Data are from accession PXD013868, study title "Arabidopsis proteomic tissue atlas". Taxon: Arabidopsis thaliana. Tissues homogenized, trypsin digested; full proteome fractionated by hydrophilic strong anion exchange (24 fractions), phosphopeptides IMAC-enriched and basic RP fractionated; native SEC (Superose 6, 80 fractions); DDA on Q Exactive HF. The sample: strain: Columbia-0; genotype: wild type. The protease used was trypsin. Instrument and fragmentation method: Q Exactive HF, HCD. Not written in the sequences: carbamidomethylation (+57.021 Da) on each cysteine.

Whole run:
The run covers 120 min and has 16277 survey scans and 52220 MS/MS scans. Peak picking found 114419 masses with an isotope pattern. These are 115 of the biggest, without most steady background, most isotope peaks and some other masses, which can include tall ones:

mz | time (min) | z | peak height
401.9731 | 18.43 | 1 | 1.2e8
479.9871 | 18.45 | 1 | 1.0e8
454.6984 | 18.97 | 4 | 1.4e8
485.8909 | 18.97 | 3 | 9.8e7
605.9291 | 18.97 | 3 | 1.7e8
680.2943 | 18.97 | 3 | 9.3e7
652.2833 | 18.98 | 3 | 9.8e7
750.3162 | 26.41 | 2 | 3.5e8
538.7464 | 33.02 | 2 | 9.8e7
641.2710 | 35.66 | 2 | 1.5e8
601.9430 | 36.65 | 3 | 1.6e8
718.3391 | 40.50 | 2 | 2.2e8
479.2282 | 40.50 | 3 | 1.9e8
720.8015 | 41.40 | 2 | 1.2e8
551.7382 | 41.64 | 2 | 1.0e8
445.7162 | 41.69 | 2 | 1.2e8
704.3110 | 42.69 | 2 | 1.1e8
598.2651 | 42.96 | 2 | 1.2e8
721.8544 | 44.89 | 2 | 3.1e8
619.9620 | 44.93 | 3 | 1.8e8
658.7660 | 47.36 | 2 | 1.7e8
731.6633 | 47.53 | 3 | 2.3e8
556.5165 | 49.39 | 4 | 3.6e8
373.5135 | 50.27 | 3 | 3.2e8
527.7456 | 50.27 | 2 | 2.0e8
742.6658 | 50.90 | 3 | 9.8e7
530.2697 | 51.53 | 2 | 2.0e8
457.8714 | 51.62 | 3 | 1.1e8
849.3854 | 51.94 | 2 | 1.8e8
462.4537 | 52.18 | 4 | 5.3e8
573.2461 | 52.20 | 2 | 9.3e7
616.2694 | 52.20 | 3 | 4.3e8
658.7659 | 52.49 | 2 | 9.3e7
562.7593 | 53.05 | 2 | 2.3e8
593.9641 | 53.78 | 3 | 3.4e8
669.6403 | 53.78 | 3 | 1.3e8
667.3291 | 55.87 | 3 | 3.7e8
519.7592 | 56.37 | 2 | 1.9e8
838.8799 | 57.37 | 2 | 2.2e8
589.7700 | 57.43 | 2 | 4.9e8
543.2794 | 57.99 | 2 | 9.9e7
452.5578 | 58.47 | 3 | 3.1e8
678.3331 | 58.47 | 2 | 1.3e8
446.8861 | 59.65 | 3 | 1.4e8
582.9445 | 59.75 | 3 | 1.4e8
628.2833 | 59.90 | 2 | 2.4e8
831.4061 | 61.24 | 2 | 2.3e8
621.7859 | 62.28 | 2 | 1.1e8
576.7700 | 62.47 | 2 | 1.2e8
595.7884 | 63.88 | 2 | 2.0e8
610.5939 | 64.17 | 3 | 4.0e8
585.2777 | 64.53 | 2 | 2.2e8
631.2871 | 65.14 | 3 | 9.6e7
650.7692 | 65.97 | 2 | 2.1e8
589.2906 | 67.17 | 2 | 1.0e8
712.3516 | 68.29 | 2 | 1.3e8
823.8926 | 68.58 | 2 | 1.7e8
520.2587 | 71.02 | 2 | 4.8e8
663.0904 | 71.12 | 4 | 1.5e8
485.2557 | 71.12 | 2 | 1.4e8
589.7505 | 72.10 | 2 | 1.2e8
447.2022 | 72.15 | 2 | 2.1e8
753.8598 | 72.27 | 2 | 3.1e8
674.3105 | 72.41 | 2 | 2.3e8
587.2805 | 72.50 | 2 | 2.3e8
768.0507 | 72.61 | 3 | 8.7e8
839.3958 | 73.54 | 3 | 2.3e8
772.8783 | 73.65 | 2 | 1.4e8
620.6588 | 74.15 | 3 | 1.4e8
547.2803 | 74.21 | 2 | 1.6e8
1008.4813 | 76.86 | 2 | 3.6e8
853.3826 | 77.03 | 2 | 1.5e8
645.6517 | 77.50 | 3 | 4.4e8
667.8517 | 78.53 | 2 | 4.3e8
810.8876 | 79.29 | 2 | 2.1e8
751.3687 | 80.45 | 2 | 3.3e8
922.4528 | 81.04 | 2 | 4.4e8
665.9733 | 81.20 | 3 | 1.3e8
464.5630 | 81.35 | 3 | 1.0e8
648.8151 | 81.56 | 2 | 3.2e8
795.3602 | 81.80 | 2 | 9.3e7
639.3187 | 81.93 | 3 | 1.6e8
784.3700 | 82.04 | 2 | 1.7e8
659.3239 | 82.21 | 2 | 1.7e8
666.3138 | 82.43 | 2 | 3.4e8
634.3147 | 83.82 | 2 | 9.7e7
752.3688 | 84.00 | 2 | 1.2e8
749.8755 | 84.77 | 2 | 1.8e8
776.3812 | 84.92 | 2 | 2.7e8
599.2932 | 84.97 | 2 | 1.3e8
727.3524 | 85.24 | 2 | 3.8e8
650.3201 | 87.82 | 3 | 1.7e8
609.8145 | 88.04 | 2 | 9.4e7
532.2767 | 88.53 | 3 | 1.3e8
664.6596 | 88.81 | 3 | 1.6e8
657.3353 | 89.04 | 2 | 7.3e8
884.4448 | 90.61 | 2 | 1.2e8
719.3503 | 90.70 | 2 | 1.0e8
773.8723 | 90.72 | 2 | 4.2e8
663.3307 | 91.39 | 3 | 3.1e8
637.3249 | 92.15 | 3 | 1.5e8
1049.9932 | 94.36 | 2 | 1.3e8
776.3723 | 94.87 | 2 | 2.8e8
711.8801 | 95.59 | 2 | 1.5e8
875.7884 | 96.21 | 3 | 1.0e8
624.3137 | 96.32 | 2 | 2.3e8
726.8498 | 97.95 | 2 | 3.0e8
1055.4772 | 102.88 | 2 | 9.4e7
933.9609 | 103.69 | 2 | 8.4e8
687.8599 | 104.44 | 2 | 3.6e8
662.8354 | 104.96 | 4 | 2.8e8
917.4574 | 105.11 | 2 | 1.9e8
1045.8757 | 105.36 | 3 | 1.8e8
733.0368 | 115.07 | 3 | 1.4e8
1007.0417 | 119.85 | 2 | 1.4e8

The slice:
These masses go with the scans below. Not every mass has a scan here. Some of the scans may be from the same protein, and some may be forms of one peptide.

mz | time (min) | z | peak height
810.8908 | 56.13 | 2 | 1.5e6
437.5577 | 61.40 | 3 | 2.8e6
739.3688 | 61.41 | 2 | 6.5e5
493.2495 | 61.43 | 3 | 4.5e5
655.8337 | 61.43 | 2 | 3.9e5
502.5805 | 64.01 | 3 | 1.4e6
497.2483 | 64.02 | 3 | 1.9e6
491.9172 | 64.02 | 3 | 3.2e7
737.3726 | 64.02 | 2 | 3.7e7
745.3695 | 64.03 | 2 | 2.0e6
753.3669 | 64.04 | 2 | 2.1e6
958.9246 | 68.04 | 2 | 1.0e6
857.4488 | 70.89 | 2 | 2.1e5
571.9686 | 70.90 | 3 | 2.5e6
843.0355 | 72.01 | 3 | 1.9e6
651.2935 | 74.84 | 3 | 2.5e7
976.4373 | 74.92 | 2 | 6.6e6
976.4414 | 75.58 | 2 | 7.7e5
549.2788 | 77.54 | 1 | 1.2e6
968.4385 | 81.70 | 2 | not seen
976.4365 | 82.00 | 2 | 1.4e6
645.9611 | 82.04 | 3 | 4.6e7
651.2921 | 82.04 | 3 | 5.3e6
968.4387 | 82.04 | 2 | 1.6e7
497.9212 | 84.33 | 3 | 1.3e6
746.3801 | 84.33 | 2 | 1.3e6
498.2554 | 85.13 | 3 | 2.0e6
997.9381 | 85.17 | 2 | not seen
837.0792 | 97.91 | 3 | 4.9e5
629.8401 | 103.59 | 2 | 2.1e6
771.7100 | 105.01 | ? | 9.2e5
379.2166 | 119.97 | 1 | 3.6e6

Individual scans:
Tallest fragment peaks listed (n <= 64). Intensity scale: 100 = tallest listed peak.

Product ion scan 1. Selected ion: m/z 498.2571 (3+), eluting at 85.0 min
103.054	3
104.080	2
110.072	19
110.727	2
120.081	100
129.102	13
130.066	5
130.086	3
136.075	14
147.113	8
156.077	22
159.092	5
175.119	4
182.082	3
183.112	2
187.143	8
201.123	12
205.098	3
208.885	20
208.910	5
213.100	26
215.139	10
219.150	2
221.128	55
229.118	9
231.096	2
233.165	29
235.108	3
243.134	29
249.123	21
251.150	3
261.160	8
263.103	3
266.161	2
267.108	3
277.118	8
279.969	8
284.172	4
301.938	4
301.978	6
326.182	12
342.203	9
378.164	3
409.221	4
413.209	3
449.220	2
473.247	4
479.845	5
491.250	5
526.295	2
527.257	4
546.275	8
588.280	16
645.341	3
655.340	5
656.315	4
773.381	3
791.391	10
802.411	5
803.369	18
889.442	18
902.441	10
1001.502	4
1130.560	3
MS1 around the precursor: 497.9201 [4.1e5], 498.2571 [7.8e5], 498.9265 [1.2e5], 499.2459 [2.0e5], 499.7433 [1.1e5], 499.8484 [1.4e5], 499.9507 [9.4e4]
Fragment annotation: 110.07 -> immonium H, 120.08 -> immonium F, 129.10 -> y1-H2O, 130.07 -> y2-NH3++, 130.09 -> y1-NH3, 147.11 -> y1, 201.12 -> internal EV-CO, 215.14 -> internal IE-CO, 221.13 -> a2, 229.12 -> internal EV, 243.13 -> internal IE, 249.12 -> b2, 267.11 -> internal HE, 277.12 -> internal FE, 342.20 -> internal IEV, 413.21 -> y3, 491.25 -> b4, 527.26 -> y4, 803.37 -> y6, 902.44 -> y7, 1001.50 -> y8, 1130.56 -> y9
Best hit: TFIEVVFENHEK selected as M+1
Estimated probability: 95%
Probable co-eluting peptide: LFETISFEELHK, 3+, precursor 498.26. Ions: 261.16 -> b2, 284.17 -> y2, 526.30 -> y4, 655.34 -> y5, 802.41 -> y6, 889.44 -> y7

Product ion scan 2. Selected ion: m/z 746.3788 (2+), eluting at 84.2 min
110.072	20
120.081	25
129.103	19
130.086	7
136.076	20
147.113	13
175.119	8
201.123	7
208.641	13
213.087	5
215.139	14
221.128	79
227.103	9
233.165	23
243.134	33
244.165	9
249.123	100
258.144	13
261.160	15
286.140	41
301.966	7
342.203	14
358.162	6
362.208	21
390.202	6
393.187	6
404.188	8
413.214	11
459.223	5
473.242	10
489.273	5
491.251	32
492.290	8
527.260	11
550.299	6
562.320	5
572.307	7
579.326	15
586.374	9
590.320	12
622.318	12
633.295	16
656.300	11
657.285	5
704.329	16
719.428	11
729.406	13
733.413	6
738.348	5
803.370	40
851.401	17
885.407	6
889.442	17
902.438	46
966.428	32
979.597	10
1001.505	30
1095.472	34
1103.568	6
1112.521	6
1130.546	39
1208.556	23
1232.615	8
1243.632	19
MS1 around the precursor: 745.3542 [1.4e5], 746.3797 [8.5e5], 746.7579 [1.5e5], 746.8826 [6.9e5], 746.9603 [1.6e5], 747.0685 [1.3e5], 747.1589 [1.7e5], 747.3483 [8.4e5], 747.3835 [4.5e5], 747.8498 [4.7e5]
Fragment annotation: 110.07 -> immonium H, 120.08 -> immonium F, 129.10 -> y1-H2O, 130.09 -> y1-NH3, 147.11 -> y1, 215.14 -> internal IE-CO, 221.13 -> a2, 233.17 -> internal FI-CO, 243.13 -> internal IE, 249.12 -> b2, 258.14 -> y2-H2O, 261.16 -> internal FI, 342.20 -> internal IEV, 362.21 -> b3, 390.20 -> internal FIE, 393.19 -> y6-H2O++, 413.21 -> y3, 473.24 -> b4-H2O, 489.27 -> internal FIEV, 491.25 -> b4, 527.26 -> y4, 562.32 -> a5, 572.31 -> b5-H2O, 590.32 -> b5, 622.32 -> y10++, 656.30 -> y5, 803.37 -> y6, 885.41 -> y7-NH3, 902.44 -> y7, 1001.51 -> y8, 1130.55 -> y9, 1243.63 -> y10
Best hit: TFIEVVFENHEK
Estimated probability: 99%
Probable co-eluting peptide: DGILEDFATQGGDR, 2+, precursor 747.35. Ions: 175.12 -> y1, 286.14 -> b3, 404.19 -> y4, 633.30 -> y6, 704.33 -> y7, 851.40 -> y8, 966.43 -> y9, 1095.47 -> y10, 1208.56 -> y11

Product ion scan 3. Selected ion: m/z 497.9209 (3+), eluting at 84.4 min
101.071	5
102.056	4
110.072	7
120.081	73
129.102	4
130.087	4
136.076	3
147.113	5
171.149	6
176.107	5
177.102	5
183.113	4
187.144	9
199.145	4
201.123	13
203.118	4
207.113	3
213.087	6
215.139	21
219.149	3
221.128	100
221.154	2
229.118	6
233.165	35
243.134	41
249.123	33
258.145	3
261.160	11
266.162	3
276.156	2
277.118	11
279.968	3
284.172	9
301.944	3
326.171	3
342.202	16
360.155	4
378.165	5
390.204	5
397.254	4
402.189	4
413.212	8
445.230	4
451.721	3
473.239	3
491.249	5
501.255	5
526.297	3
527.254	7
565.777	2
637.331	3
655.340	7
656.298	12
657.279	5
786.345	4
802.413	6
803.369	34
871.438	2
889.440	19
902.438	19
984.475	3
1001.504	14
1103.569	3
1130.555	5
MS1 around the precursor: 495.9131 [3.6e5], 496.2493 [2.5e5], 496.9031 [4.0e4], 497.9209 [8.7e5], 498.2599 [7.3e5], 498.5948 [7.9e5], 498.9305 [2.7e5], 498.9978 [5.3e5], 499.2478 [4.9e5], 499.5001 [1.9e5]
The same neutral mass as scan 2, in a different charge state and at about the same time. The peaks in common include that scan's y1, y3, y4, y5, y6, y7, y8 and y9.
Fragment annotation: 102.06 -> immonium E, 110.07 -> immonium H, 120.08 -> immonium F, 129.10 -> y1-H2O, 130.09 -> y1-NH3, 147.11 -> y1, 171.15 -> internal VV-CO, 199.15 -> internal VV, 201.12 -> internal EV-CO, 207.11 -> y3++, 215.14 -> internal IE-CO, 221.13 -> a2, 229.12 -> internal EV, 243.13 -> internal IE, 249.12 -> b2, 258.15 -> y2-H2O, 276.16 -> y2, 277.12 -> internal FE, 342.20 -> internal IEV, 402.19 -> y6++, 413.21 -> y3, 451.72 -> y7++, 473.24 -> b4-H2O, 491.25 -> b4, 501.26 -> y8++, 527.25 -> y4, 565.78 -> y9++, 656.30 -> y5, 786.35 -> y6-NH3, 803.37 -> y6, 902.44 -> y7, 984.48 -> y8-NH3, 1001.50 -> y8, 1130.56 -> y9
Best hit: TFIEVVFENHEK
Estimated probability: 99%
Probable co-eluting peptide: LFETISFEELHK, 3+, precursor 498.26. Ions: 261.16 -> b2, 284.17 -> y2, 390.20 -> b3, 397.25 -> y3, 526.30 -> y4, 655.34 -> y5, 802.41 -> y6, 889.44 -> y7, 1103.57 -> y9

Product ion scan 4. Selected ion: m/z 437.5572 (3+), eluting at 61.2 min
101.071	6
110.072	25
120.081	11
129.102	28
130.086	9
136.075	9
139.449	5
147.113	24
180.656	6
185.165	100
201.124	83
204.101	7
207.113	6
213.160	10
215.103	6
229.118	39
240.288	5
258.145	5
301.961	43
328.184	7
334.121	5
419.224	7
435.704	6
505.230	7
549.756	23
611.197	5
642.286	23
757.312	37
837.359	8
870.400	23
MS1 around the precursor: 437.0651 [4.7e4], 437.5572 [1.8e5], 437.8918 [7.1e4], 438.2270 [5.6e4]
Fragment annotation: 110.07 -> immonium H, 129.10 -> y1-H2O, 130.09 -> y1-NH3, 147.11 -> y1, 185.17 -> a2, 201.12 -> internal DL-CO, 213.16 -> b2, 215.10 -> internal VD, 229.12 -> internal DL, 328.18 -> b3, 435.70 -> y7++, 505.23 -> y4, 549.76 -> y9++, 642.29 -> y5, 757.31 -> y6, 870.40 -> y7
Best hit: LVDLLDHENDK
Estimated probability: 99%

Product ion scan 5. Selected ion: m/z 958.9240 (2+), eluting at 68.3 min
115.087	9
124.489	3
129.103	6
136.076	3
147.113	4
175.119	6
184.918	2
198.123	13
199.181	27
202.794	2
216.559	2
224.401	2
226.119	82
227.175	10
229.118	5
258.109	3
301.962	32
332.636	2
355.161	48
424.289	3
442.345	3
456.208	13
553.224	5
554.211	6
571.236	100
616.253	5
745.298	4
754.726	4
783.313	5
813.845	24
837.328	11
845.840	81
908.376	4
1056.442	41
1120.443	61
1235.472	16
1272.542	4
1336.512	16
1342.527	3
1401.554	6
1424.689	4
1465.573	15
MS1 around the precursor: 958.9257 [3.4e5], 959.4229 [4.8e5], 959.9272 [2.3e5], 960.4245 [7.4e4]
Fragment annotation: 136.08 -> immonium Y, 175.12 -> y1, 199.18 -> a2, 227.18 -> b2, 355.16 -> internal PQE, 456.21 -> internal PQET, 571.24 -> internal PQETD, 616.25 -> y4, 745.30 -> y5, 813.85 -> y13-CH4SO++, 837.33 -> y13-NH3++, 845.84 -> y13++, 908.38 -> y6, 1056.44 -> y8-CH4SO, 1120.44 -> y8, 1235.47 -> y9, 1336.51 -> y10, 1401.55 -> y11-CH4SO, 1465.57 -> y11
Best hit: LIPQETDPDYEM[Oxidation]FM[Oxidation]R
Estimated probability: 99%

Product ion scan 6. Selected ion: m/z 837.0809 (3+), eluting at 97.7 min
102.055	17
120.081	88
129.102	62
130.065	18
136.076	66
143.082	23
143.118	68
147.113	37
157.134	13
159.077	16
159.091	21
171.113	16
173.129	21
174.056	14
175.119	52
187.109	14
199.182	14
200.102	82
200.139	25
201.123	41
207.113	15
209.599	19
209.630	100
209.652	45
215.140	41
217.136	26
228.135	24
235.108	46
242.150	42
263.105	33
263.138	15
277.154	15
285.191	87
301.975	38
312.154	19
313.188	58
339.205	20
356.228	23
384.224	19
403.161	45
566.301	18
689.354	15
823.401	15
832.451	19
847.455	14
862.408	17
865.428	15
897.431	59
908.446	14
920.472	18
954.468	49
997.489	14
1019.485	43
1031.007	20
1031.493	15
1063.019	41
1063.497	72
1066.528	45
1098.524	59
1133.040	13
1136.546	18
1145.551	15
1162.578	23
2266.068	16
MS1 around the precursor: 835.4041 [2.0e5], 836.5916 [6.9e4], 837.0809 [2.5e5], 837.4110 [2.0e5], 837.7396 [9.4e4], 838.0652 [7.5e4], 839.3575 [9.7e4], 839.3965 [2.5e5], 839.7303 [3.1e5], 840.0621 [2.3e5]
Fragment annotation: 102.06 -> immonium E, 136.08 -> immonium Y, 143.08 -> b2, 175.12 -> y1, 200.10 -> b3, 242.15 -> internal AGL, 285.19 -> a4, 313.19 -> b4, 356.23 -> a5, 384.22 -> b5, 566.30 -> y4, 865.43 -> y15-CH4SO++, 897.43 -> y15++, 908.45 -> y7, 1019.49 -> y17++, 1031.01 -> y18-CH4SO++, 1063.02 -> y18++, 1066.53 -> y19-CH4SO++, 1098.52 -> y19++, 1136.55 -> y9
Best hit: AAGLASMIAAM[Oxidation]RPDIDNIDEYVR selected as M+1
Estimated probability: 90%

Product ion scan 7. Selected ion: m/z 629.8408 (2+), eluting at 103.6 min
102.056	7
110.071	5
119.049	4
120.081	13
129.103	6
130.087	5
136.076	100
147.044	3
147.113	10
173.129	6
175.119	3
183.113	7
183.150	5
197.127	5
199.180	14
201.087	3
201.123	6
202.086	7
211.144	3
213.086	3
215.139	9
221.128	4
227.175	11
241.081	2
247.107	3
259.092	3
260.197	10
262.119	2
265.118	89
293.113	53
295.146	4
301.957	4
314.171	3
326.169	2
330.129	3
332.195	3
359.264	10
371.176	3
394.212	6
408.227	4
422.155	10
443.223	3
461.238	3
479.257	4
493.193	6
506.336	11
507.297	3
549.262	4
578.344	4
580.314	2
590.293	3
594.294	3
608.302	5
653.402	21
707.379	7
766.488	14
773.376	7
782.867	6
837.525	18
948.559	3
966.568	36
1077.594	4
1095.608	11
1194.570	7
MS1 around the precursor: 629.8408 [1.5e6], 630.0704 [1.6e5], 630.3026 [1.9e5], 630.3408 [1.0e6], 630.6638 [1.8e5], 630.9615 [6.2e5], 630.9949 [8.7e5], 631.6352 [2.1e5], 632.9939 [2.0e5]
Fragment annotation: 102.06 -> immonium E, 120.08 -> immonium F, 129.10 -> y1-H2O, 130.09 -> y1-NH3, 136.08 -> immonium Y, 147.11 -> y1, 201.09 -> internal EA, 241.08 -> internal EE-H2O, 259.09 -> internal EE, 260.20 -> y2, 265.12 -> a2, 293.11 -> b2, 295.15 -> internal FF, 314.17 -> internal EAI, 330.13 -> internal EEA, 332.20 -> internal AIF, 359.26 -> y3, 394.21 -> internal FFV, 408.23 -> internal IFF, 422.16 -> b3, 461.24 -> internal EAIF, 493.19 -> b4, 506.34 -> y4, 507.30 -> internal IFFV, 653.40 -> y5, 766.49 -> y6, 837.53 -> y7, 948.56 -> y8-H2O, 966.57 -> y8, 1077.59 -> y9-H2O, 1095.61 -> y9
Best hit: YEEAIFFVIK
Estimated probability: 99%

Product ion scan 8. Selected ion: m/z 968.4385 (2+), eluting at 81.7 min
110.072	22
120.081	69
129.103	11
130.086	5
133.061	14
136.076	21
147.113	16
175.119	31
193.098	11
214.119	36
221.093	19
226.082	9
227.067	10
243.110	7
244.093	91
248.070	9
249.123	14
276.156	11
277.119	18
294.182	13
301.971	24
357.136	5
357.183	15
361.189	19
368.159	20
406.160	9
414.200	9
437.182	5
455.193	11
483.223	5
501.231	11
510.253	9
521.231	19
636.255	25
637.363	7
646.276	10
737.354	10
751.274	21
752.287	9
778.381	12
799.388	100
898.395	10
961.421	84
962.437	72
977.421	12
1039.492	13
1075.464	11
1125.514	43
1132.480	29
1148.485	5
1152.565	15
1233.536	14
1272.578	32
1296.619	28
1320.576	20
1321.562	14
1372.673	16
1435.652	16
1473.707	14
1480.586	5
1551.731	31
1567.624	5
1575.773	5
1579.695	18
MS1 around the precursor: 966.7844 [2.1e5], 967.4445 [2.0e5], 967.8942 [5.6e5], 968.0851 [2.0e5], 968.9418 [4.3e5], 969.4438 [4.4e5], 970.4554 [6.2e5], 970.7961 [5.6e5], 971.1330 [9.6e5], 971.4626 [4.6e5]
Fragment annotation: 110.07 -> immonium H, 120.08 -> immonium F, 136.08 -> immonium Y, 175.12 -> y1, 226.08 -> b2-H2O, 227.07 -> b2-NH3, 244.09 -> b2, 357.18 -> b3, 414.20 -> b4, 455.19 -> internal GSYF, 483.22 -> b5-H2O, 501.23 -> b5, 646.28 -> b6-H2O, 799.39 -> y7, 962.44 -> y8, 1125.51 -> y9, 1272.58 -> y10, 1321.56 -> b11, 1435.65 -> y11, 1579.70 -> y13
Best hit: DQIGSYFYYPSTAMHR
Estimated probability: 99%

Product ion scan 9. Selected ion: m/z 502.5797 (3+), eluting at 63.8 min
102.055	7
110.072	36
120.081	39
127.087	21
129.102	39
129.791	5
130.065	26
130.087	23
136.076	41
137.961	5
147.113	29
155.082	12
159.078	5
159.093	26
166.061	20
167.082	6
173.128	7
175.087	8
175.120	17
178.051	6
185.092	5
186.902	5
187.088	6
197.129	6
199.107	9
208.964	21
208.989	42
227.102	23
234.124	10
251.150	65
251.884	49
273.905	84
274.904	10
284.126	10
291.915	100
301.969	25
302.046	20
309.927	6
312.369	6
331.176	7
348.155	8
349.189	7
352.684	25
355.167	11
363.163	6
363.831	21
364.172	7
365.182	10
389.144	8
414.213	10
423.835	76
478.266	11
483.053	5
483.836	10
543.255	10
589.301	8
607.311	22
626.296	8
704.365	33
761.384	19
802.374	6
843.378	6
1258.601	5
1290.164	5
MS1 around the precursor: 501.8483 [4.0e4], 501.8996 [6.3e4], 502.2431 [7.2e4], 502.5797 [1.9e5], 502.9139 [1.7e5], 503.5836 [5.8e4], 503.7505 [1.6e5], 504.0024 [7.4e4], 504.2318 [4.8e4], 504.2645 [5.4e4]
Fragment annotation: 102.06 -> immonium E, 110.07 -> immonium H, 129.10 -> y1-H2O, 130.09 -> y1-NH3, 136.08 -> immonium Y, 147.11 -> y1, 159.09 -> immonium W, 251.15 -> b2, 284.13 -> internal GPE, 348.16 -> y2-NH3, 352.68 -> y5++, 364.17 -> b6-H2O++, 365.18 -> y2, 414.21 -> b3, 478.27 -> y3, 543.26 -> b4, 589.30 -> y4-H2O, 607.31 -> y4, 626.30 -> b5-H2O, 704.37 -> y5, 761.38 -> y6, 802.37 -> b7
Best hit: IHYETTGPEIW[Dioxidation]K
Estimated probability: 90%

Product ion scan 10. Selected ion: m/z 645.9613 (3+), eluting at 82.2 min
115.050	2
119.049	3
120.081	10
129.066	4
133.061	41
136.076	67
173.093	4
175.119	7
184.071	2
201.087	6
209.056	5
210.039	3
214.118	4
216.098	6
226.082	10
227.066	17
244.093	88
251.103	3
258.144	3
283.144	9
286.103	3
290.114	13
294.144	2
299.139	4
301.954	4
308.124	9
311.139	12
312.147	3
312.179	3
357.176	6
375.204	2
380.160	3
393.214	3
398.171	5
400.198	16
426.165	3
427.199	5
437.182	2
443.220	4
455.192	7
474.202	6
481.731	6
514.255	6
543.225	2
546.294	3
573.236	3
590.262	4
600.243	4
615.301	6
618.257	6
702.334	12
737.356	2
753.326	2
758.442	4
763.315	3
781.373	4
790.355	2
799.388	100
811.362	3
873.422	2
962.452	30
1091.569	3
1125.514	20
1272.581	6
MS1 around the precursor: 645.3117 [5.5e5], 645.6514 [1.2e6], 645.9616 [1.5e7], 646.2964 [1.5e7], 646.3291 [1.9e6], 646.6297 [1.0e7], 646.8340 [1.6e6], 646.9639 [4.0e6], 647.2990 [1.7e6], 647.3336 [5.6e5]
Same neutral mass as scan 8, in a different charge state. Shared peaks include that scan's b2, b3, y1, y7, y8, y9 and y10.
Fragment annotation: 120.08 -> immonium F, 136.08 -> immonium Y, 173.09 -> internal TA, 175.12 -> y1, 216.10 -> a2, 226.08 -> b2-H2O, 227.07 -> b2-NH3, 244.09 -> b2, 251.10 -> internal SY, 258.14 -> internal IGS, 283.14 -> internal YF-CO, 290.11 -> internal GSY-H2O, 308.12 -> internal GSY, 311.14 -> internal YF, 312.18 -> y2, 357.18 -> b3, 380.16 -> internal SYF-H2O, 398.17 -> internal SYF, 400.20 -> y7++, 443.22 -> y3, 455.19 -> internal GSYF, 474.20 -> internal YFY, 481.73 -> y8++, 514.26 -> y4, 615.30 -> y5, 702.33 -> y6, 753.33 -> y12-NH3++, 781.37 -> y7-H2O, 790.36 -> y13++, 799.39 -> y7, 811.36 -> b7, 962.45 -> y8, 1125.51 -> y9, 1272.58 -> y10
Best hit: DQIGSYFYYPSTAMHR
Estimated probability: 99%

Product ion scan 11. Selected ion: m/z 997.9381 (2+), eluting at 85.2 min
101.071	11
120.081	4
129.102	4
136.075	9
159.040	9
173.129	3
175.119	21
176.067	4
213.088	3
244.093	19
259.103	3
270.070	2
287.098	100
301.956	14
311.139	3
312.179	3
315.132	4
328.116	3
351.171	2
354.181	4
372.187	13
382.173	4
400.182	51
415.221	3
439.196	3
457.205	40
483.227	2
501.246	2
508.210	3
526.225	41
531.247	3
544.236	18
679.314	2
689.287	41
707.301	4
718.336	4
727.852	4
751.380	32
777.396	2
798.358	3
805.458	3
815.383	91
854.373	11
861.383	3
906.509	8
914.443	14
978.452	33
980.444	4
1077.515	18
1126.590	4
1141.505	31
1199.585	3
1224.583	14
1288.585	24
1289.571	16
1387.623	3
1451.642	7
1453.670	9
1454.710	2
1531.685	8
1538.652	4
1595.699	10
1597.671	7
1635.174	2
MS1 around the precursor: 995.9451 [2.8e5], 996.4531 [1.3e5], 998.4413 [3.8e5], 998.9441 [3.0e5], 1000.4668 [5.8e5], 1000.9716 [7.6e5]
Fragment annotation: 101.07 -> immonium Q, 120.08 -> immonium F, 136.08 -> immonium Y, 159.04 -> b1, 175.12 -> y1, 259.10 -> a2, 270.07 -> b2-NH3, 287.10 -> b2, 311.14 -> internal YF, 312.18 -> y2, 372.19 -> a3, 382.17 -> b3-H2O, 400.18 -> b3, 439.20 -> b4-H2O, 457.21 -> b4, 526.23 -> b5-H2O, 544.24 -> b5, 689.29 -> b6-H2O, 707.30 -> b6, 718.34 -> y6, 798.36 -> y13++, 815.38 -> y7, 854.37 -> b7, 914.44 -> y8-CH4SO, 978.45 -> y8, 1077.52 -> y9-CH4SO, 1141.51 -> y9, 1224.58 -> y10-CH4SO, 1288.59 -> y10, 1451.64 -> y11, 1595.70 -> y13
Best hit: [Carbamyl]-DQIGSYFYYPSTAM[Oxidation]HR
Estimated probability: 90%

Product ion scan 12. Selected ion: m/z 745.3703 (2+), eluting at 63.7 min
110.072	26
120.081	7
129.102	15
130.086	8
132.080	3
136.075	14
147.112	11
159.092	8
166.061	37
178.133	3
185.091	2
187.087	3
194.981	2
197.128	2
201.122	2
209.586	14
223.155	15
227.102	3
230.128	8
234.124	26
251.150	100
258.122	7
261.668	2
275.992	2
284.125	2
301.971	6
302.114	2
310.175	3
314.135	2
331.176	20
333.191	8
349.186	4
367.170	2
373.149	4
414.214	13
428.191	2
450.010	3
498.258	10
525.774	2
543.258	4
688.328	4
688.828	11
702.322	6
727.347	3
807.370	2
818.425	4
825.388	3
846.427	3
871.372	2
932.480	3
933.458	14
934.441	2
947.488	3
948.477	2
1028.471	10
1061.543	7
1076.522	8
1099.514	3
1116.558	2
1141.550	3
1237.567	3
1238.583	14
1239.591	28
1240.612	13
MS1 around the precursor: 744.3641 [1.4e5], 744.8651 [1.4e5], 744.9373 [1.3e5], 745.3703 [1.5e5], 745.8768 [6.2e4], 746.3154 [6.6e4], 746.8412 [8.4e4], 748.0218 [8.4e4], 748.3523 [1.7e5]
Against scan 9, this peptide measures about 15.99 Da lighter. The peaks in common include that scan's b2, b3, b4 and y1. Moved by the same mass: scan 9's y2 to 349.19.
Fragment annotation: 110.07 -> immonium H, 129.10 -> y1-H2O, 130.09 -> y1-NH3, 136.08 -> immonium Y, 147.11 -> y1, 159.09 -> immonium W, 223.16 -> a2, 227.10 -> internal PE, 251.15 -> b2, 284.13 -> internal GPE, 331.18 -> y2-H2O, 349.19 -> y2, 414.21 -> b3, 543.26 -> b4, 688.83 -> y11++, 727.35 -> b6-H2O, 846.43 -> y7, 947.49 -> y8, 1028.47 -> b9, 1076.52 -> y9, 1141.55 -> b10, 1239.59 -> y10
Best hit: IHYETTGPEIW[Oxidation]K
Estimated probability: 90%

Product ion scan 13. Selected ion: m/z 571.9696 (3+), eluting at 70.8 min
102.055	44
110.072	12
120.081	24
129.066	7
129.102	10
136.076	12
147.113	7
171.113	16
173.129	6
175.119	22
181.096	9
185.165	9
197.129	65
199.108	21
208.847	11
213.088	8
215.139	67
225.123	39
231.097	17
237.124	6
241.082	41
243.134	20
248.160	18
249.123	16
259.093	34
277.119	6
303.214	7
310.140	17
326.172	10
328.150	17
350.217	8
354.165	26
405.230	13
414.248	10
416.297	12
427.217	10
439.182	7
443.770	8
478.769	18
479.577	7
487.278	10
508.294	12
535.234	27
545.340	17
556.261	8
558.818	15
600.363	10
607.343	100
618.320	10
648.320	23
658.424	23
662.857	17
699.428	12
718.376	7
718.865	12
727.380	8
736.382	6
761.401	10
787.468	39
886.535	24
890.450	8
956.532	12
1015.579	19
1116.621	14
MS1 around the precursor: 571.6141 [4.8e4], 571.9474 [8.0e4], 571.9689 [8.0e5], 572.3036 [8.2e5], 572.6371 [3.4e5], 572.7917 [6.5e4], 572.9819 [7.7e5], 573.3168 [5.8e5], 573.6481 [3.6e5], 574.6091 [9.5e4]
Fragment annotation: 102.06 -> a1, 171.11 -> internal PT-CO, 175.12 -> y1, 181.10 -> internal PT-H2O, 199.11 -> internal PT, 213.09 -> internal TE-H2O, 215.14 -> a2, 225.12 -> b2-H2O, 231.10 -> internal TE, 241.08 -> internal EE-H2O, 243.13 -> b2, 259.09 -> internal EE, 303.21 -> y2, 310.14 -> internal EPT-H2O, 328.15 -> internal EPT, 354.17 -> b3-H2O, 416.30 -> y3, 427.22 -> internal PTEV, 443.77 -> y7++, 508.29 -> y8++, 545.34 -> y4, 556.26 -> internal PTEVE, 558.82 -> y9++, 607.34 -> y10++, 658.42 -> y5, 662.86 -> y11-H2O++, 727.38 -> y12-H2O++, 736.38 -> y12++, 787.47 -> y6, 886.54 -> y7, 1015.58 -> y8, 1116.62 -> y9
Best hit: ELEEPTEVEIELKR
Estimated probability: 99%

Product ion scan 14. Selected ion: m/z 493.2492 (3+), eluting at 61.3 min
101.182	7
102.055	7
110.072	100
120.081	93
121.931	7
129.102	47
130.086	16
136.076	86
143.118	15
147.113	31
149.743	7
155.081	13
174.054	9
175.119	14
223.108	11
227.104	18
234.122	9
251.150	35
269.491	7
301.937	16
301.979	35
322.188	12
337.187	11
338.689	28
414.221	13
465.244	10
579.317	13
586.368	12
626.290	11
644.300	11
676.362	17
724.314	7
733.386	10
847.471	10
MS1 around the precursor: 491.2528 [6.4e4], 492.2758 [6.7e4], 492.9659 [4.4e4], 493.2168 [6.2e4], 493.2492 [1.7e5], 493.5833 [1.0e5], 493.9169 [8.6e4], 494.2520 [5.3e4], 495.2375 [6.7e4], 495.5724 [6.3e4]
Relative to scan 12, this peptide measures about 12.00 Da lighter. The peaks in common include that scan's b2, b3 and y1. Shifted by that mass: that scan's y2 to 337.19.
Fragment annotation: 102.06 -> immonium E, 110.07 -> immonium H, 129.10 -> y1-H2O, 130.09 -> y1-NH3, 136.08 -> immonium Y, 147.11 -> y1, 155.08 -> internal GP, 227.10 -> internal PE, 251.15 -> b2, 337.19 -> y2, 338.69 -> y5++, 414.22 -> b3, 579.32 -> y4, 626.29 -> b5-H2O, 644.30 -> b5, 676.36 -> y5, 733.39 -> y6
Best hit: IHYETTGPEIW[Trp->Kynurenin]K
Estimated probability: 90%

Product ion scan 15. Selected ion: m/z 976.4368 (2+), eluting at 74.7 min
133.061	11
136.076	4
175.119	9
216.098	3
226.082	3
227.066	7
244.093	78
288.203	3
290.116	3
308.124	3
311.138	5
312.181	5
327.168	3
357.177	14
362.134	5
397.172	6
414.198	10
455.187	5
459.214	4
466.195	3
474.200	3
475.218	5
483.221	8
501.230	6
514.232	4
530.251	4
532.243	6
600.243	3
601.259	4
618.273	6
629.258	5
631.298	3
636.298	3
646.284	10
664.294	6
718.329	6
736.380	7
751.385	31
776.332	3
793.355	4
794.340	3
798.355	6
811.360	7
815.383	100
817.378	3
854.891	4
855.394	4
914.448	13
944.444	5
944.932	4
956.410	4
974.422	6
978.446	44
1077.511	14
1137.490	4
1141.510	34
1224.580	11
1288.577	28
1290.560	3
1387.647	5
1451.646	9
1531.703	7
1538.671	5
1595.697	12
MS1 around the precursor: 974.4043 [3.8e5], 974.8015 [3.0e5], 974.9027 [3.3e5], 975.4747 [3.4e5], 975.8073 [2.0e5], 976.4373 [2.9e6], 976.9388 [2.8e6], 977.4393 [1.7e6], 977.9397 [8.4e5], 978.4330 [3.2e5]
Relative to scan 8, the neutral mass is about 16.00 Da heavier. Shared peaks include that scan's b2, b3, b4, b5 and y1. Moved by the same mass: that scan's y7 to 815.38, y8 to 978.45, y9 to 1141.51, y10 to 1288.58, y11 to 1451.65.
Fragment annotation: 136.08 -> immonium Y, 175.12 -> y1, 216.10 -> a2, 226.08 -> b2-H2O, 227.07 -> b2-NH3, 244.09 -> b2, 290.12 -> internal GSY-H2O, 308.12 -> internal GSY, 311.14 -> internal YF, 312.18 -> y2, 357.18 -> b3, 397.17 -> b4-NH3, 414.20 -> b4, 459.21 -> y3, 474.20 -> internal YFY, 483.22 -> b5-H2O, 501.23 -> b5, 530.25 -> y4, 631.30 -> y5, 636.30 -> a6, 646.28 -> b6-H2O, 664.29 -> b6, 718.33 -> y6, 751.39 -> y7-CH4SO, 793.36 -> b7-H2O, 794.34 -> b7-NH3, 798.36 -> y13++, 811.36 -> b7, 815.38 -> y7, 854.89 -> y14++, 855.39 -> y14++ isotope, 914.45 -> y8-CH4SO, 956.41 -> b8-H2O, 974.42 -> b8, 978.45 -> y8, 1077.51 -> y9-CH4SO, 1137.49 -> b9, 1141.51 -> y9, 1224.58 -> y10-CH4SO, 1288.58 -> y10, 1387.65 -> y11-CH4SO, 1451.65 -> y11, 1531.70 -> y13-CH4SO, 1538.67 -> y12, 1595.70 -> y13
Best hit: DQIGSYFYYPSTAM[Oxidation]HR
Estimated probability: 99%

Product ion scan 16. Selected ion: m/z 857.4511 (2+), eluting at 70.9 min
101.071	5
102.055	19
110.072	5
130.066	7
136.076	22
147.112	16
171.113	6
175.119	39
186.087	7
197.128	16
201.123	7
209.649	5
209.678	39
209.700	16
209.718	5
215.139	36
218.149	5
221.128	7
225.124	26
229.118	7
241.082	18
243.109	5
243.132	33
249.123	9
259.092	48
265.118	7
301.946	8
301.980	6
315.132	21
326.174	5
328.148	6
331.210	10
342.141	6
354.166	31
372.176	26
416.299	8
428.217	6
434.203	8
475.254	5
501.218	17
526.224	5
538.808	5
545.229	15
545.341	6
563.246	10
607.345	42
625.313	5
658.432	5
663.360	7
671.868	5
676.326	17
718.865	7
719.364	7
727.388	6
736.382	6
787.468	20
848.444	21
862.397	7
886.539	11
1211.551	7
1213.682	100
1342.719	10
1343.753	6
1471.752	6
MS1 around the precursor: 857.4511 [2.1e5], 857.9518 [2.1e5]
Same neutral mass as scan 13, at another charge and at about the same time. The peaks in common include scan 13's y1, y3, y4, y5, y6, y7, y10++ and y12++.
Fragment annotation: 102.06 -> a1, 175.12 -> y1, 201.12 -> internal EV-CO, 215.14 -> a2, 225.12 -> b2-H2O, 229.12 -> internal EV, 241.08 -> internal EE-H2O, 243.13 -> b2, 259.09 -> internal EE, 328.15 -> internal EPT, 354.17 -> b3-H2O, 372.18 -> b3, 416.30 -> y3, 501.22 -> b4, 545.34 -> y4, 607.35 -> y10++, 658.43 -> y5, 663.36 -> y11-NH3++, 671.87 -> y11++, 727.39 -> y12-H2O++, 736.38 -> y12++, 787.47 -> y6, 848.44 -> precursor-H2O++, 886.54 -> y7, 1213.68 -> y10, 1342.72 -> y11, 1471.75 -> y12
Best hit: ELEEPTEVEIELKR
Estimated probability: 99%

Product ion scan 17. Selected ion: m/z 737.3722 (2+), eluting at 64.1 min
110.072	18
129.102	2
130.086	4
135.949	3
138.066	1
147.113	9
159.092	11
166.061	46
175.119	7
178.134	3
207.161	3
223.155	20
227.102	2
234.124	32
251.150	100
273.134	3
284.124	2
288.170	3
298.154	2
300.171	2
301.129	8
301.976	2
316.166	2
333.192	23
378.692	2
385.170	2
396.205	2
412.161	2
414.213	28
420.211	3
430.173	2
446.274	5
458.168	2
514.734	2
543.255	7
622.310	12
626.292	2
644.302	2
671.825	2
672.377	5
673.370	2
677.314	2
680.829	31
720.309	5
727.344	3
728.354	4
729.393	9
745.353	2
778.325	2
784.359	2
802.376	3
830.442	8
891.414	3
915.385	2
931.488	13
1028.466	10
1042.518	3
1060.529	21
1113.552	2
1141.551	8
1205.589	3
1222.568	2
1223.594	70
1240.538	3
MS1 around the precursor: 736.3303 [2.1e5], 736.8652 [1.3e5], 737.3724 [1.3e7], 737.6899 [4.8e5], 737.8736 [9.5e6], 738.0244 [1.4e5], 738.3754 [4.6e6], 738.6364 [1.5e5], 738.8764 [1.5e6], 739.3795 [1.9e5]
Relative to scan 14, the neutral mass is about 4.00 Da lighter. Shared peaks include that scan's b2, b3, b5 and y1. Shifted by that mass: that scan's y2 to 333.19, y5 to 672.38, y6 to 729.39.
Fragment annotation: 110.07 -> immonium H, 129.10 -> y1-H2O, 130.09 -> y1-NH3, 147.11 -> y1, 159.09 -> immonium W, 223.16 -> a2, 227.10 -> internal PE, 251.15 -> b2, 273.13 -> internal HY-CO, 284.12 -> internal GPE, 300.17 -> internal IW, 301.13 -> internal HY, 316.17 -> y2-NH3, 333.19 -> y2, 385.17 -> internal TGPE, 396.21 -> b3-H2O, 412.16 -> internal HYE-H2O, 414.21 -> b3, 430.17 -> internal HYE, 446.27 -> y3, 514.73 -> b9++, 543.26 -> b4, 626.29 -> b5-H2O, 644.30 -> b5, 671.83 -> y11-H2O++, 672.38 -> y5, 680.83 -> y11++, 727.34 -> b6-H2O, 729.39 -> y6, 745.35 -> b6, 784.36 -> b7-H2O, 802.38 -> b7, 830.44 -> y7, 931.49 -> y8, 1028.47 -> b9, 1042.52 -> y9-H2O, 1060.53 -> y9, 1113.55 -> a10, 1141.55 -> b10, 1205.59 -> y10-H2O, 1223.59 -> y10
Best hit: IHYETTGPEIWK
Estimated probability: 99%

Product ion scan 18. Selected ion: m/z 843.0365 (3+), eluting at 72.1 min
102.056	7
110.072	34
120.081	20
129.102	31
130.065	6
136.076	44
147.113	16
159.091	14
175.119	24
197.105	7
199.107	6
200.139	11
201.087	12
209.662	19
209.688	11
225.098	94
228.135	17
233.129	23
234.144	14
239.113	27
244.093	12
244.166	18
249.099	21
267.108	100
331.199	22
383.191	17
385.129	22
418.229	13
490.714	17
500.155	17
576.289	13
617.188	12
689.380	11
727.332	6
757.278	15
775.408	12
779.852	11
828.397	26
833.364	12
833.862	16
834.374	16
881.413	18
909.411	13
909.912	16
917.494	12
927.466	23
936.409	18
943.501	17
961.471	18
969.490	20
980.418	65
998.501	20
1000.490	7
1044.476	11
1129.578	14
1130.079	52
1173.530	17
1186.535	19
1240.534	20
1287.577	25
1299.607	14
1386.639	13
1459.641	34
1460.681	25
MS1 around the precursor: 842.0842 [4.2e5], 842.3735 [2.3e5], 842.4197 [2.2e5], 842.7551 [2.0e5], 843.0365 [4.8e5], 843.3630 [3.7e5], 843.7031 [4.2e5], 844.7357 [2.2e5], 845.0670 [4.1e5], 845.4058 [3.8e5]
Fragment annotation: 102.06 -> immonium E, 120.08 -> immonium F, 129.10 -> y1-H2O, 136.08 -> immonium Y, 147.11 -> y1, 234.14 -> y2, 490.71 -> y8++, 576.29 -> y5-H2O, 881.41 -> b7, 980.42 -> y8, 1044.48 -> b8, 1173.53 -> b9, 1240.53 -> y10, 1287.58 -> b10
Best hit: FRTEEAFYENPYPECICSSK
Estimated probability: 90%
Probable co-eluting peptide: HEPTNEEVKSDEVIEVLSASPSK, 3+, precursor 842.09. Ions: 267.11 -> b2, 331.20 -> y3, 418.23 -> y4, 689.38 -> y7, 917.49 -> y9, 936.41 -> b8

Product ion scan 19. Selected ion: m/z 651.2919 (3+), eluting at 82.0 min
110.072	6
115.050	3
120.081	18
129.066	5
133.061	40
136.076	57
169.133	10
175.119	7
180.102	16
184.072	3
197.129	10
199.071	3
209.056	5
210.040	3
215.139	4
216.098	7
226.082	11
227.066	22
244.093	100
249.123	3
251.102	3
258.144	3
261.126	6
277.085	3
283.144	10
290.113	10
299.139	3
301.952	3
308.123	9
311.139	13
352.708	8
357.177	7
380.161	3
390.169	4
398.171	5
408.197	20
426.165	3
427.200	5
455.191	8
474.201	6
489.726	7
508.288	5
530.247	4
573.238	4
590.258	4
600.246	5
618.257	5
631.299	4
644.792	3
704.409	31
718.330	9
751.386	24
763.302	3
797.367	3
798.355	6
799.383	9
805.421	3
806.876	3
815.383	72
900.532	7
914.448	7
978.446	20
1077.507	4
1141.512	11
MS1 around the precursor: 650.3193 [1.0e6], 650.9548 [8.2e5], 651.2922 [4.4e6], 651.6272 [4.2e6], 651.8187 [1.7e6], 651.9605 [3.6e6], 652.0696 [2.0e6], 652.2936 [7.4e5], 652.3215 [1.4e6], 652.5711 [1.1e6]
Same neutral mass as scan 15, in a different charge state, but 7 min later. Recurring here: that scan's y1, y4, y5, y6, y7, y8, y9 and y13++.
Fragment annotation: 110.07 -> immonium H, 120.08 -> immonium F, 136.08 -> immonium Y, 175.12 -> y1, 216.10 -> a2, 226.08 -> b2-H2O, 227.07 -> b2-NH3, 244.09 -> b2, 251.10 -> internal SY, 258.14 -> internal IGS, 283.14 -> internal YF-CO, 290.11 -> internal GSY-H2O, 308.12 -> internal GSY, 311.14 -> internal YF, 357.18 -> b3, 380.16 -> internal SYF-H2O, 398.17 -> internal SYF, 408.20 -> y7++, 455.19 -> internal GSYF, 474.20 -> internal YFY, 489.73 -> y8++, 530.25 -> y4, 631.30 -> y5, 644.79 -> y10++, 718.33 -> y6, 751.39 -> y7-CH4SO, 797.37 -> y7-H2O, 798.36 -> y13++, 815.38 -> y7, 914.45 -> y8-CH4SO, 978.45 -> y8, 1077.51 -> y9-CH4SO, 1141.51 -> y9
Best hit: DQIGSYFYYPSTAM[Oxidation]HR
Estimated probability: 99%

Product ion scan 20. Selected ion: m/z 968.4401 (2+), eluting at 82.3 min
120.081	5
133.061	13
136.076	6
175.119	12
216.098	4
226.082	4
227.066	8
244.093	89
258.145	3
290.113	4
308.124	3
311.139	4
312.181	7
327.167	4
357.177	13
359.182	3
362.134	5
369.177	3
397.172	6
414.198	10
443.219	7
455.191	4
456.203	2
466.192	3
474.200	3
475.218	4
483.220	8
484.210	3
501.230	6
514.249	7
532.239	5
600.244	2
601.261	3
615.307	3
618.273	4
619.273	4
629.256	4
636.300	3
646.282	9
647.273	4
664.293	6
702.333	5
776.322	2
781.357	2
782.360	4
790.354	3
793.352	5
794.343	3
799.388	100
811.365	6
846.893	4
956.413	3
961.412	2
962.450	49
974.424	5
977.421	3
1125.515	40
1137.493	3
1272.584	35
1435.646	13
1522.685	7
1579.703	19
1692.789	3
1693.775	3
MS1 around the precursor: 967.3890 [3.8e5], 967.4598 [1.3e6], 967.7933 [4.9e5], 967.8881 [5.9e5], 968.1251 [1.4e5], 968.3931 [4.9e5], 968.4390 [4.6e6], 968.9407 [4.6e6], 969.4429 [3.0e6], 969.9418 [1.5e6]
The same precursor as scan 8. The peaks in common include that scan's b5, y1, y7, y8, y9, y10, y11 and y13.
Fragment annotation: 120.08 -> immonium F, 136.08 -> immonium Y, 175.12 -> y1, 216.10 -> a2, 226.08 -> b2-H2O, 227.07 -> b2-NH3, 244.09 -> b2, 258.15 -> internal IGS, 290.11 -> internal GSY-H2O, 308.12 -> internal GSY, 311.14 -> internal YF, 312.18 -> y2, 357.18 -> b3, 397.17 -> b4-NH3, 414.20 -> b4, 443.22 -> y3, 455.19 -> internal GSYF, 474.20 -> internal YFY, 483.22 -> b5-H2O, 501.23 -> b5, 615.31 -> y5, 636.30 -> a6, 646.28 -> b6-H2O, 647.27 -> b6-NH3, 664.29 -> b6, 702.33 -> y6, 781.36 -> y13-H2O++, 782.36 -> y7-NH3, 790.35 -> y13++, 793.35 -> b7-H2O, 794.34 -> b7-NH3, 799.39 -> y7, 811.37 -> b7, 846.89 -> y14++, 956.41 -> b8-H2O, 962.45 -> y8, 974.42 -> b8, 1125.52 -> y9, 1137.49 -> b9, 1272.58 -> y10, 1435.65 -> y11, 1522.69 -> y12, 1579.70 -> y13, 1692.79 -> y14
Best hit: DQIGSYFYYPSTAMHR
Estimated probability: 99%

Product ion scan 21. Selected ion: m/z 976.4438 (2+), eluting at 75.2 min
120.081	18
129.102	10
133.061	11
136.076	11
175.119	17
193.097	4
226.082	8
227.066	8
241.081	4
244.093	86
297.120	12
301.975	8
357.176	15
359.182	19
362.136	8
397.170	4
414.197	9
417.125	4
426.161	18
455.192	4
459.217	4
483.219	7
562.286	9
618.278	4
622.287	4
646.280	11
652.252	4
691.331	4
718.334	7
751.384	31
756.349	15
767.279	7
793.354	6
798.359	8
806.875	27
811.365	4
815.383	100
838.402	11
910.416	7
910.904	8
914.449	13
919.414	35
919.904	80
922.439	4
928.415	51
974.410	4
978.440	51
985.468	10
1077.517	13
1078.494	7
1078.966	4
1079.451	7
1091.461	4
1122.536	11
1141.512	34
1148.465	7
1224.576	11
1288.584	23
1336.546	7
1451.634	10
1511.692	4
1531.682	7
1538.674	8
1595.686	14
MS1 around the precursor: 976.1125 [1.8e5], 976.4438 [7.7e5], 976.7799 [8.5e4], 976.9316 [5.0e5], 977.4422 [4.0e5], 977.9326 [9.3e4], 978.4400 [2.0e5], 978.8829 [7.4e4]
The same precursor as scan 15. The peaks in common include scan 15's y7, y8, y9, y10, y11, y12, y13 and y13++.
Fragment annotation: 120.08 -> immonium F, 136.08 -> immonium Y, 175.12 -> y1, 226.08 -> b2-H2O, 227.07 -> b2-NH3, 244.09 -> b2, 357.18 -> b3, 397.17 -> b4-NH3, 414.20 -> b4, 455.19 -> internal GSYF, 459.22 -> y3, 483.22 -> b5-H2O, 646.28 -> b6-H2O, 718.33 -> y6, 751.38 -> y7-CH4SO, 793.35 -> b7-H2O, 798.36 -> y13++, 811.37 -> b7, 815.38 -> y7, 910.42 -> y15-NH3++, 914.45 -> y8-CH4SO, 974.41 -> b8, 978.44 -> y8, 1077.52 -> y9-CH4SO, 1141.51 -> y9, 1224.58 -> y10-CH4SO, 1288.58 -> y10, 1451.63 -> y11, 1538.67 -> y12, 1595.69 -> y13
Best hit: DQIGSYFYYPSTAM[Oxidation]HR
Estimated probability: 90%

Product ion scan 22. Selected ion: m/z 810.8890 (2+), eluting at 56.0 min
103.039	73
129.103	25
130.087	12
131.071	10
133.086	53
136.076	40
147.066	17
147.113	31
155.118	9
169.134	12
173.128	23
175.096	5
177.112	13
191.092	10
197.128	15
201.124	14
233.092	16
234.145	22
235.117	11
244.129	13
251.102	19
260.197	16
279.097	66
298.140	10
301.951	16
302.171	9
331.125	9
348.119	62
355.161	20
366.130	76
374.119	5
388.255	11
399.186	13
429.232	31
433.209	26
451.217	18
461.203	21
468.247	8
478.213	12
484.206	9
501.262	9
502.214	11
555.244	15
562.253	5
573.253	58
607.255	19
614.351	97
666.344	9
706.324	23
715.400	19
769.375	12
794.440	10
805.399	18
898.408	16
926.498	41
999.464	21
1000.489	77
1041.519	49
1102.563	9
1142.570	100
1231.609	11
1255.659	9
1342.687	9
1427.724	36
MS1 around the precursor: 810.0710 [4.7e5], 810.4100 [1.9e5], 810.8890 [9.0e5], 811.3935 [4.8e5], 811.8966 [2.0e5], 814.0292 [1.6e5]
Fragment annotation: 129.10 -> y1-H2O, 130.09 -> y1-NH3, 136.08 -> immonium Y, 147.11 -> y1, 173.13 -> internal SI-CO, 201.12 -> internal SI, 251.10 -> a2, 260.20 -> y2, 279.10 -> b2, 302.17 -> internal SIT, 331.13 -> internal TDN, 348.12 -> b3-H2O, 355.16 -> internal PEQ, 366.13 -> b3, 388.26 -> y3, 461.20 -> b4-H2O, 468.25 -> internal PEQI, 562.25 -> b5-H2O, 614.35 -> y5, 666.34 -> internal PTPEQI, 715.40 -> y6, 794.44 -> y7-H2O, 926.50 -> y8, 1041.52 -> y9, 1142.57 -> y10, 1255.66 -> y11, 1342.69 -> y12
Best hit: YDSITDNPTPEQIK
Estimated probability: 99%

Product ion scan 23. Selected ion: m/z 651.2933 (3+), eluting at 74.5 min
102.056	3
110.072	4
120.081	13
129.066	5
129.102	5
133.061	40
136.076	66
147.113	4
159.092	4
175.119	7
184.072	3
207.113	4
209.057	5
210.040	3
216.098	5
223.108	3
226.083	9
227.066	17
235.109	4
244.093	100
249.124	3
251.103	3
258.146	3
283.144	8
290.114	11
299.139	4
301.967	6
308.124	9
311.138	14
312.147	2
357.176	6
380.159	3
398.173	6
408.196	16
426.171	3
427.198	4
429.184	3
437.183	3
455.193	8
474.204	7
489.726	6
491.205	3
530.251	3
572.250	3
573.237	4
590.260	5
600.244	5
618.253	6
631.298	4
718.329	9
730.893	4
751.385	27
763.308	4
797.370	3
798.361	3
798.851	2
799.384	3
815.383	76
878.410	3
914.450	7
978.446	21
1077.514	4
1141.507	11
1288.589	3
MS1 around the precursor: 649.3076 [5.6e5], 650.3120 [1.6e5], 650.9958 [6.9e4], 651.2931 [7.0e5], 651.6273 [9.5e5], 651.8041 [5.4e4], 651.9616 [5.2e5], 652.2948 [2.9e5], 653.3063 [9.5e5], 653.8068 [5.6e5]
The same neutral mass as scan 15, in a different charge state and at about the same time. Recurring here: that scan's y1, y4, y5, y6, y7, y8, y9 and y10.
Fragment annotation: 110.07 -> immonium H, 120.08 -> immonium F, 136.08 -> immonium Y, 175.12 -> y1, 216.10 -> a2, 223.11 -> internal SY-CO, 226.08 -> b2-H2O, 227.07 -> b2-NH3, 244.09 -> b2, 251.10 -> internal SY, 258.15 -> internal IGS, 283.14 -> internal YF-CO, 290.11 -> internal GSY-H2O, 308.12 -> internal GSY, 311.14 -> internal YF, 357.18 -> b3, 380.16 -> internal SYF-H2O, 398.17 -> internal SYF, 408.20 -> y7++, 455.19 -> internal GSYF, 474.20 -> internal YFY, 489.73 -> y8++, 530.25 -> y4, 631.30 -> y5, 718.33 -> y6, 751.39 -> y7-CH4SO, 797.37 -> y7-H2O, 815.38 -> y7, 914.45 -> y8-CH4SO, 978.45 -> y8, 1077.51 -> y9-CH4SO, 1141.51 -> y9, 1288.59 -> y10
Best hit: DQIGSYFYYPSTAM[Oxidation]HR
Estimated probability: 99%

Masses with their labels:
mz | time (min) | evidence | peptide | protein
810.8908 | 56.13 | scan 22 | YDSITDNPTPEQIK | a variant or close relative of SKS12
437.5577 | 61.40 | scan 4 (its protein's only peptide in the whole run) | LVDLLDHENDK | PUB43 (rests on one peptide)
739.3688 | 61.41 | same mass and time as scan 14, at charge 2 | IHYETTGPEIW[Trp->Kynurenin]K | OASA1 (or a close relative)
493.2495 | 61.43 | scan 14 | IHYETTGPEIW[Trp->Kynurenin]K | OASA1 (or a close relative)
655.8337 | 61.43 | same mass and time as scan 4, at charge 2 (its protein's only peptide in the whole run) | LVDLLDHENDK | PUB43 (rests on one peptide)
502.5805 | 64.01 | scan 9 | IHYETTGPEIW[Dioxidation]K | OASA1 (or a close relative)
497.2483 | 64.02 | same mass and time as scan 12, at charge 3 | IHYETTGPEIW[Oxidation]K | OASA1 (or a close relative)
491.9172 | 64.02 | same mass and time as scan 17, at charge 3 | IHYETTGPEIWK | OASA1 (or a close relative)
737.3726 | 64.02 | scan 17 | IHYETTGPEIWK | OASA1 (or a close relative)
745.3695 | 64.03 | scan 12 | IHYETTGPEIW[Oxidation]K | OASA1 (or a close relative)
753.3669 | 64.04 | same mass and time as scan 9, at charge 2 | IHYETTGPEIW[Dioxidation]K | OASA1 (or a close relative)
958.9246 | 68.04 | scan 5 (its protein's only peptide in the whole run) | LIPQETDPDYEM[Oxidation]FM[Oxidation]R | LOX6 (rests on one peptide)
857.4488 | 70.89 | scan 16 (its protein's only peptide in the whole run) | ELEEPTEVEIELKR | GC2 (rests on one peptide)
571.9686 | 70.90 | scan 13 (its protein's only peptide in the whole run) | ELEEPTEVEIELKR | GC2 (rests on one peptide)
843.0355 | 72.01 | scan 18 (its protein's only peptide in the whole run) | FRTEEAFYENPYPECICSSK | OFUT38 (rests on one peptide)
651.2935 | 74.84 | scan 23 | DQIGSYFYYPSTAM[Oxidation]HR | a variant or close relative of SKS12
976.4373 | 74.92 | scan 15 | DQIGSYFYYPSTAM[Oxidation]HR | a variant or close relative of SKS12
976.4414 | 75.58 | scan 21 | DQIGSYFYYPSTAM[Oxidation]HR | a variant or close relative of SKS12
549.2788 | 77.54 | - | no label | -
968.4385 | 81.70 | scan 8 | DQIGSYFYYPSTAMHR | a variant or close relative of SKS12
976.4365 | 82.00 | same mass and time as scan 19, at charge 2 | DQIGSYFYYPSTAM[Oxidation]HR | a variant or close relative of SKS12
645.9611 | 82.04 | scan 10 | DQIGSYFYYPSTAMHR | a variant or close relative of SKS12
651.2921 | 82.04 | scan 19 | DQIGSYFYYPSTAM[Oxidation]HR | a variant or close relative of SKS12
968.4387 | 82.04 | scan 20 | DQIGSYFYYPSTAMHR | a variant or close relative of SKS12
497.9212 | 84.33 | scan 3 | TFIEVVFENHEK | a variant or close relative of SKS12
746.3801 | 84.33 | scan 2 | TFIEVVFENHEK | a variant or close relative of SKS12
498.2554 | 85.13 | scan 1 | TFIEVVFENHEK selected as M+1 | a variant or close relative of SKS12
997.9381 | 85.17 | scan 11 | [Carbamyl]-DQIGSYFYYPSTAM[Oxidation]HR | a variant or close relative of SKS12
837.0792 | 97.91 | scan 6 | AAGLASMIAAM[Oxidation]RPDIDNIDEYVR selected as M+1 | hypothetical protein (A0A654GF01)
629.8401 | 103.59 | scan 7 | YEEAIFFVIK | a variant or close relative of ECT3
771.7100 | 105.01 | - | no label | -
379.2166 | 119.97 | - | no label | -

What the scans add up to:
- Scans 1, 2, 3, 8, 10, 11, 15, 19, 20, 21, 22 and 23: 3 peptides of At1g55570/T5A14_1 (SKS12, Q9ZVV4) or of its close relatives.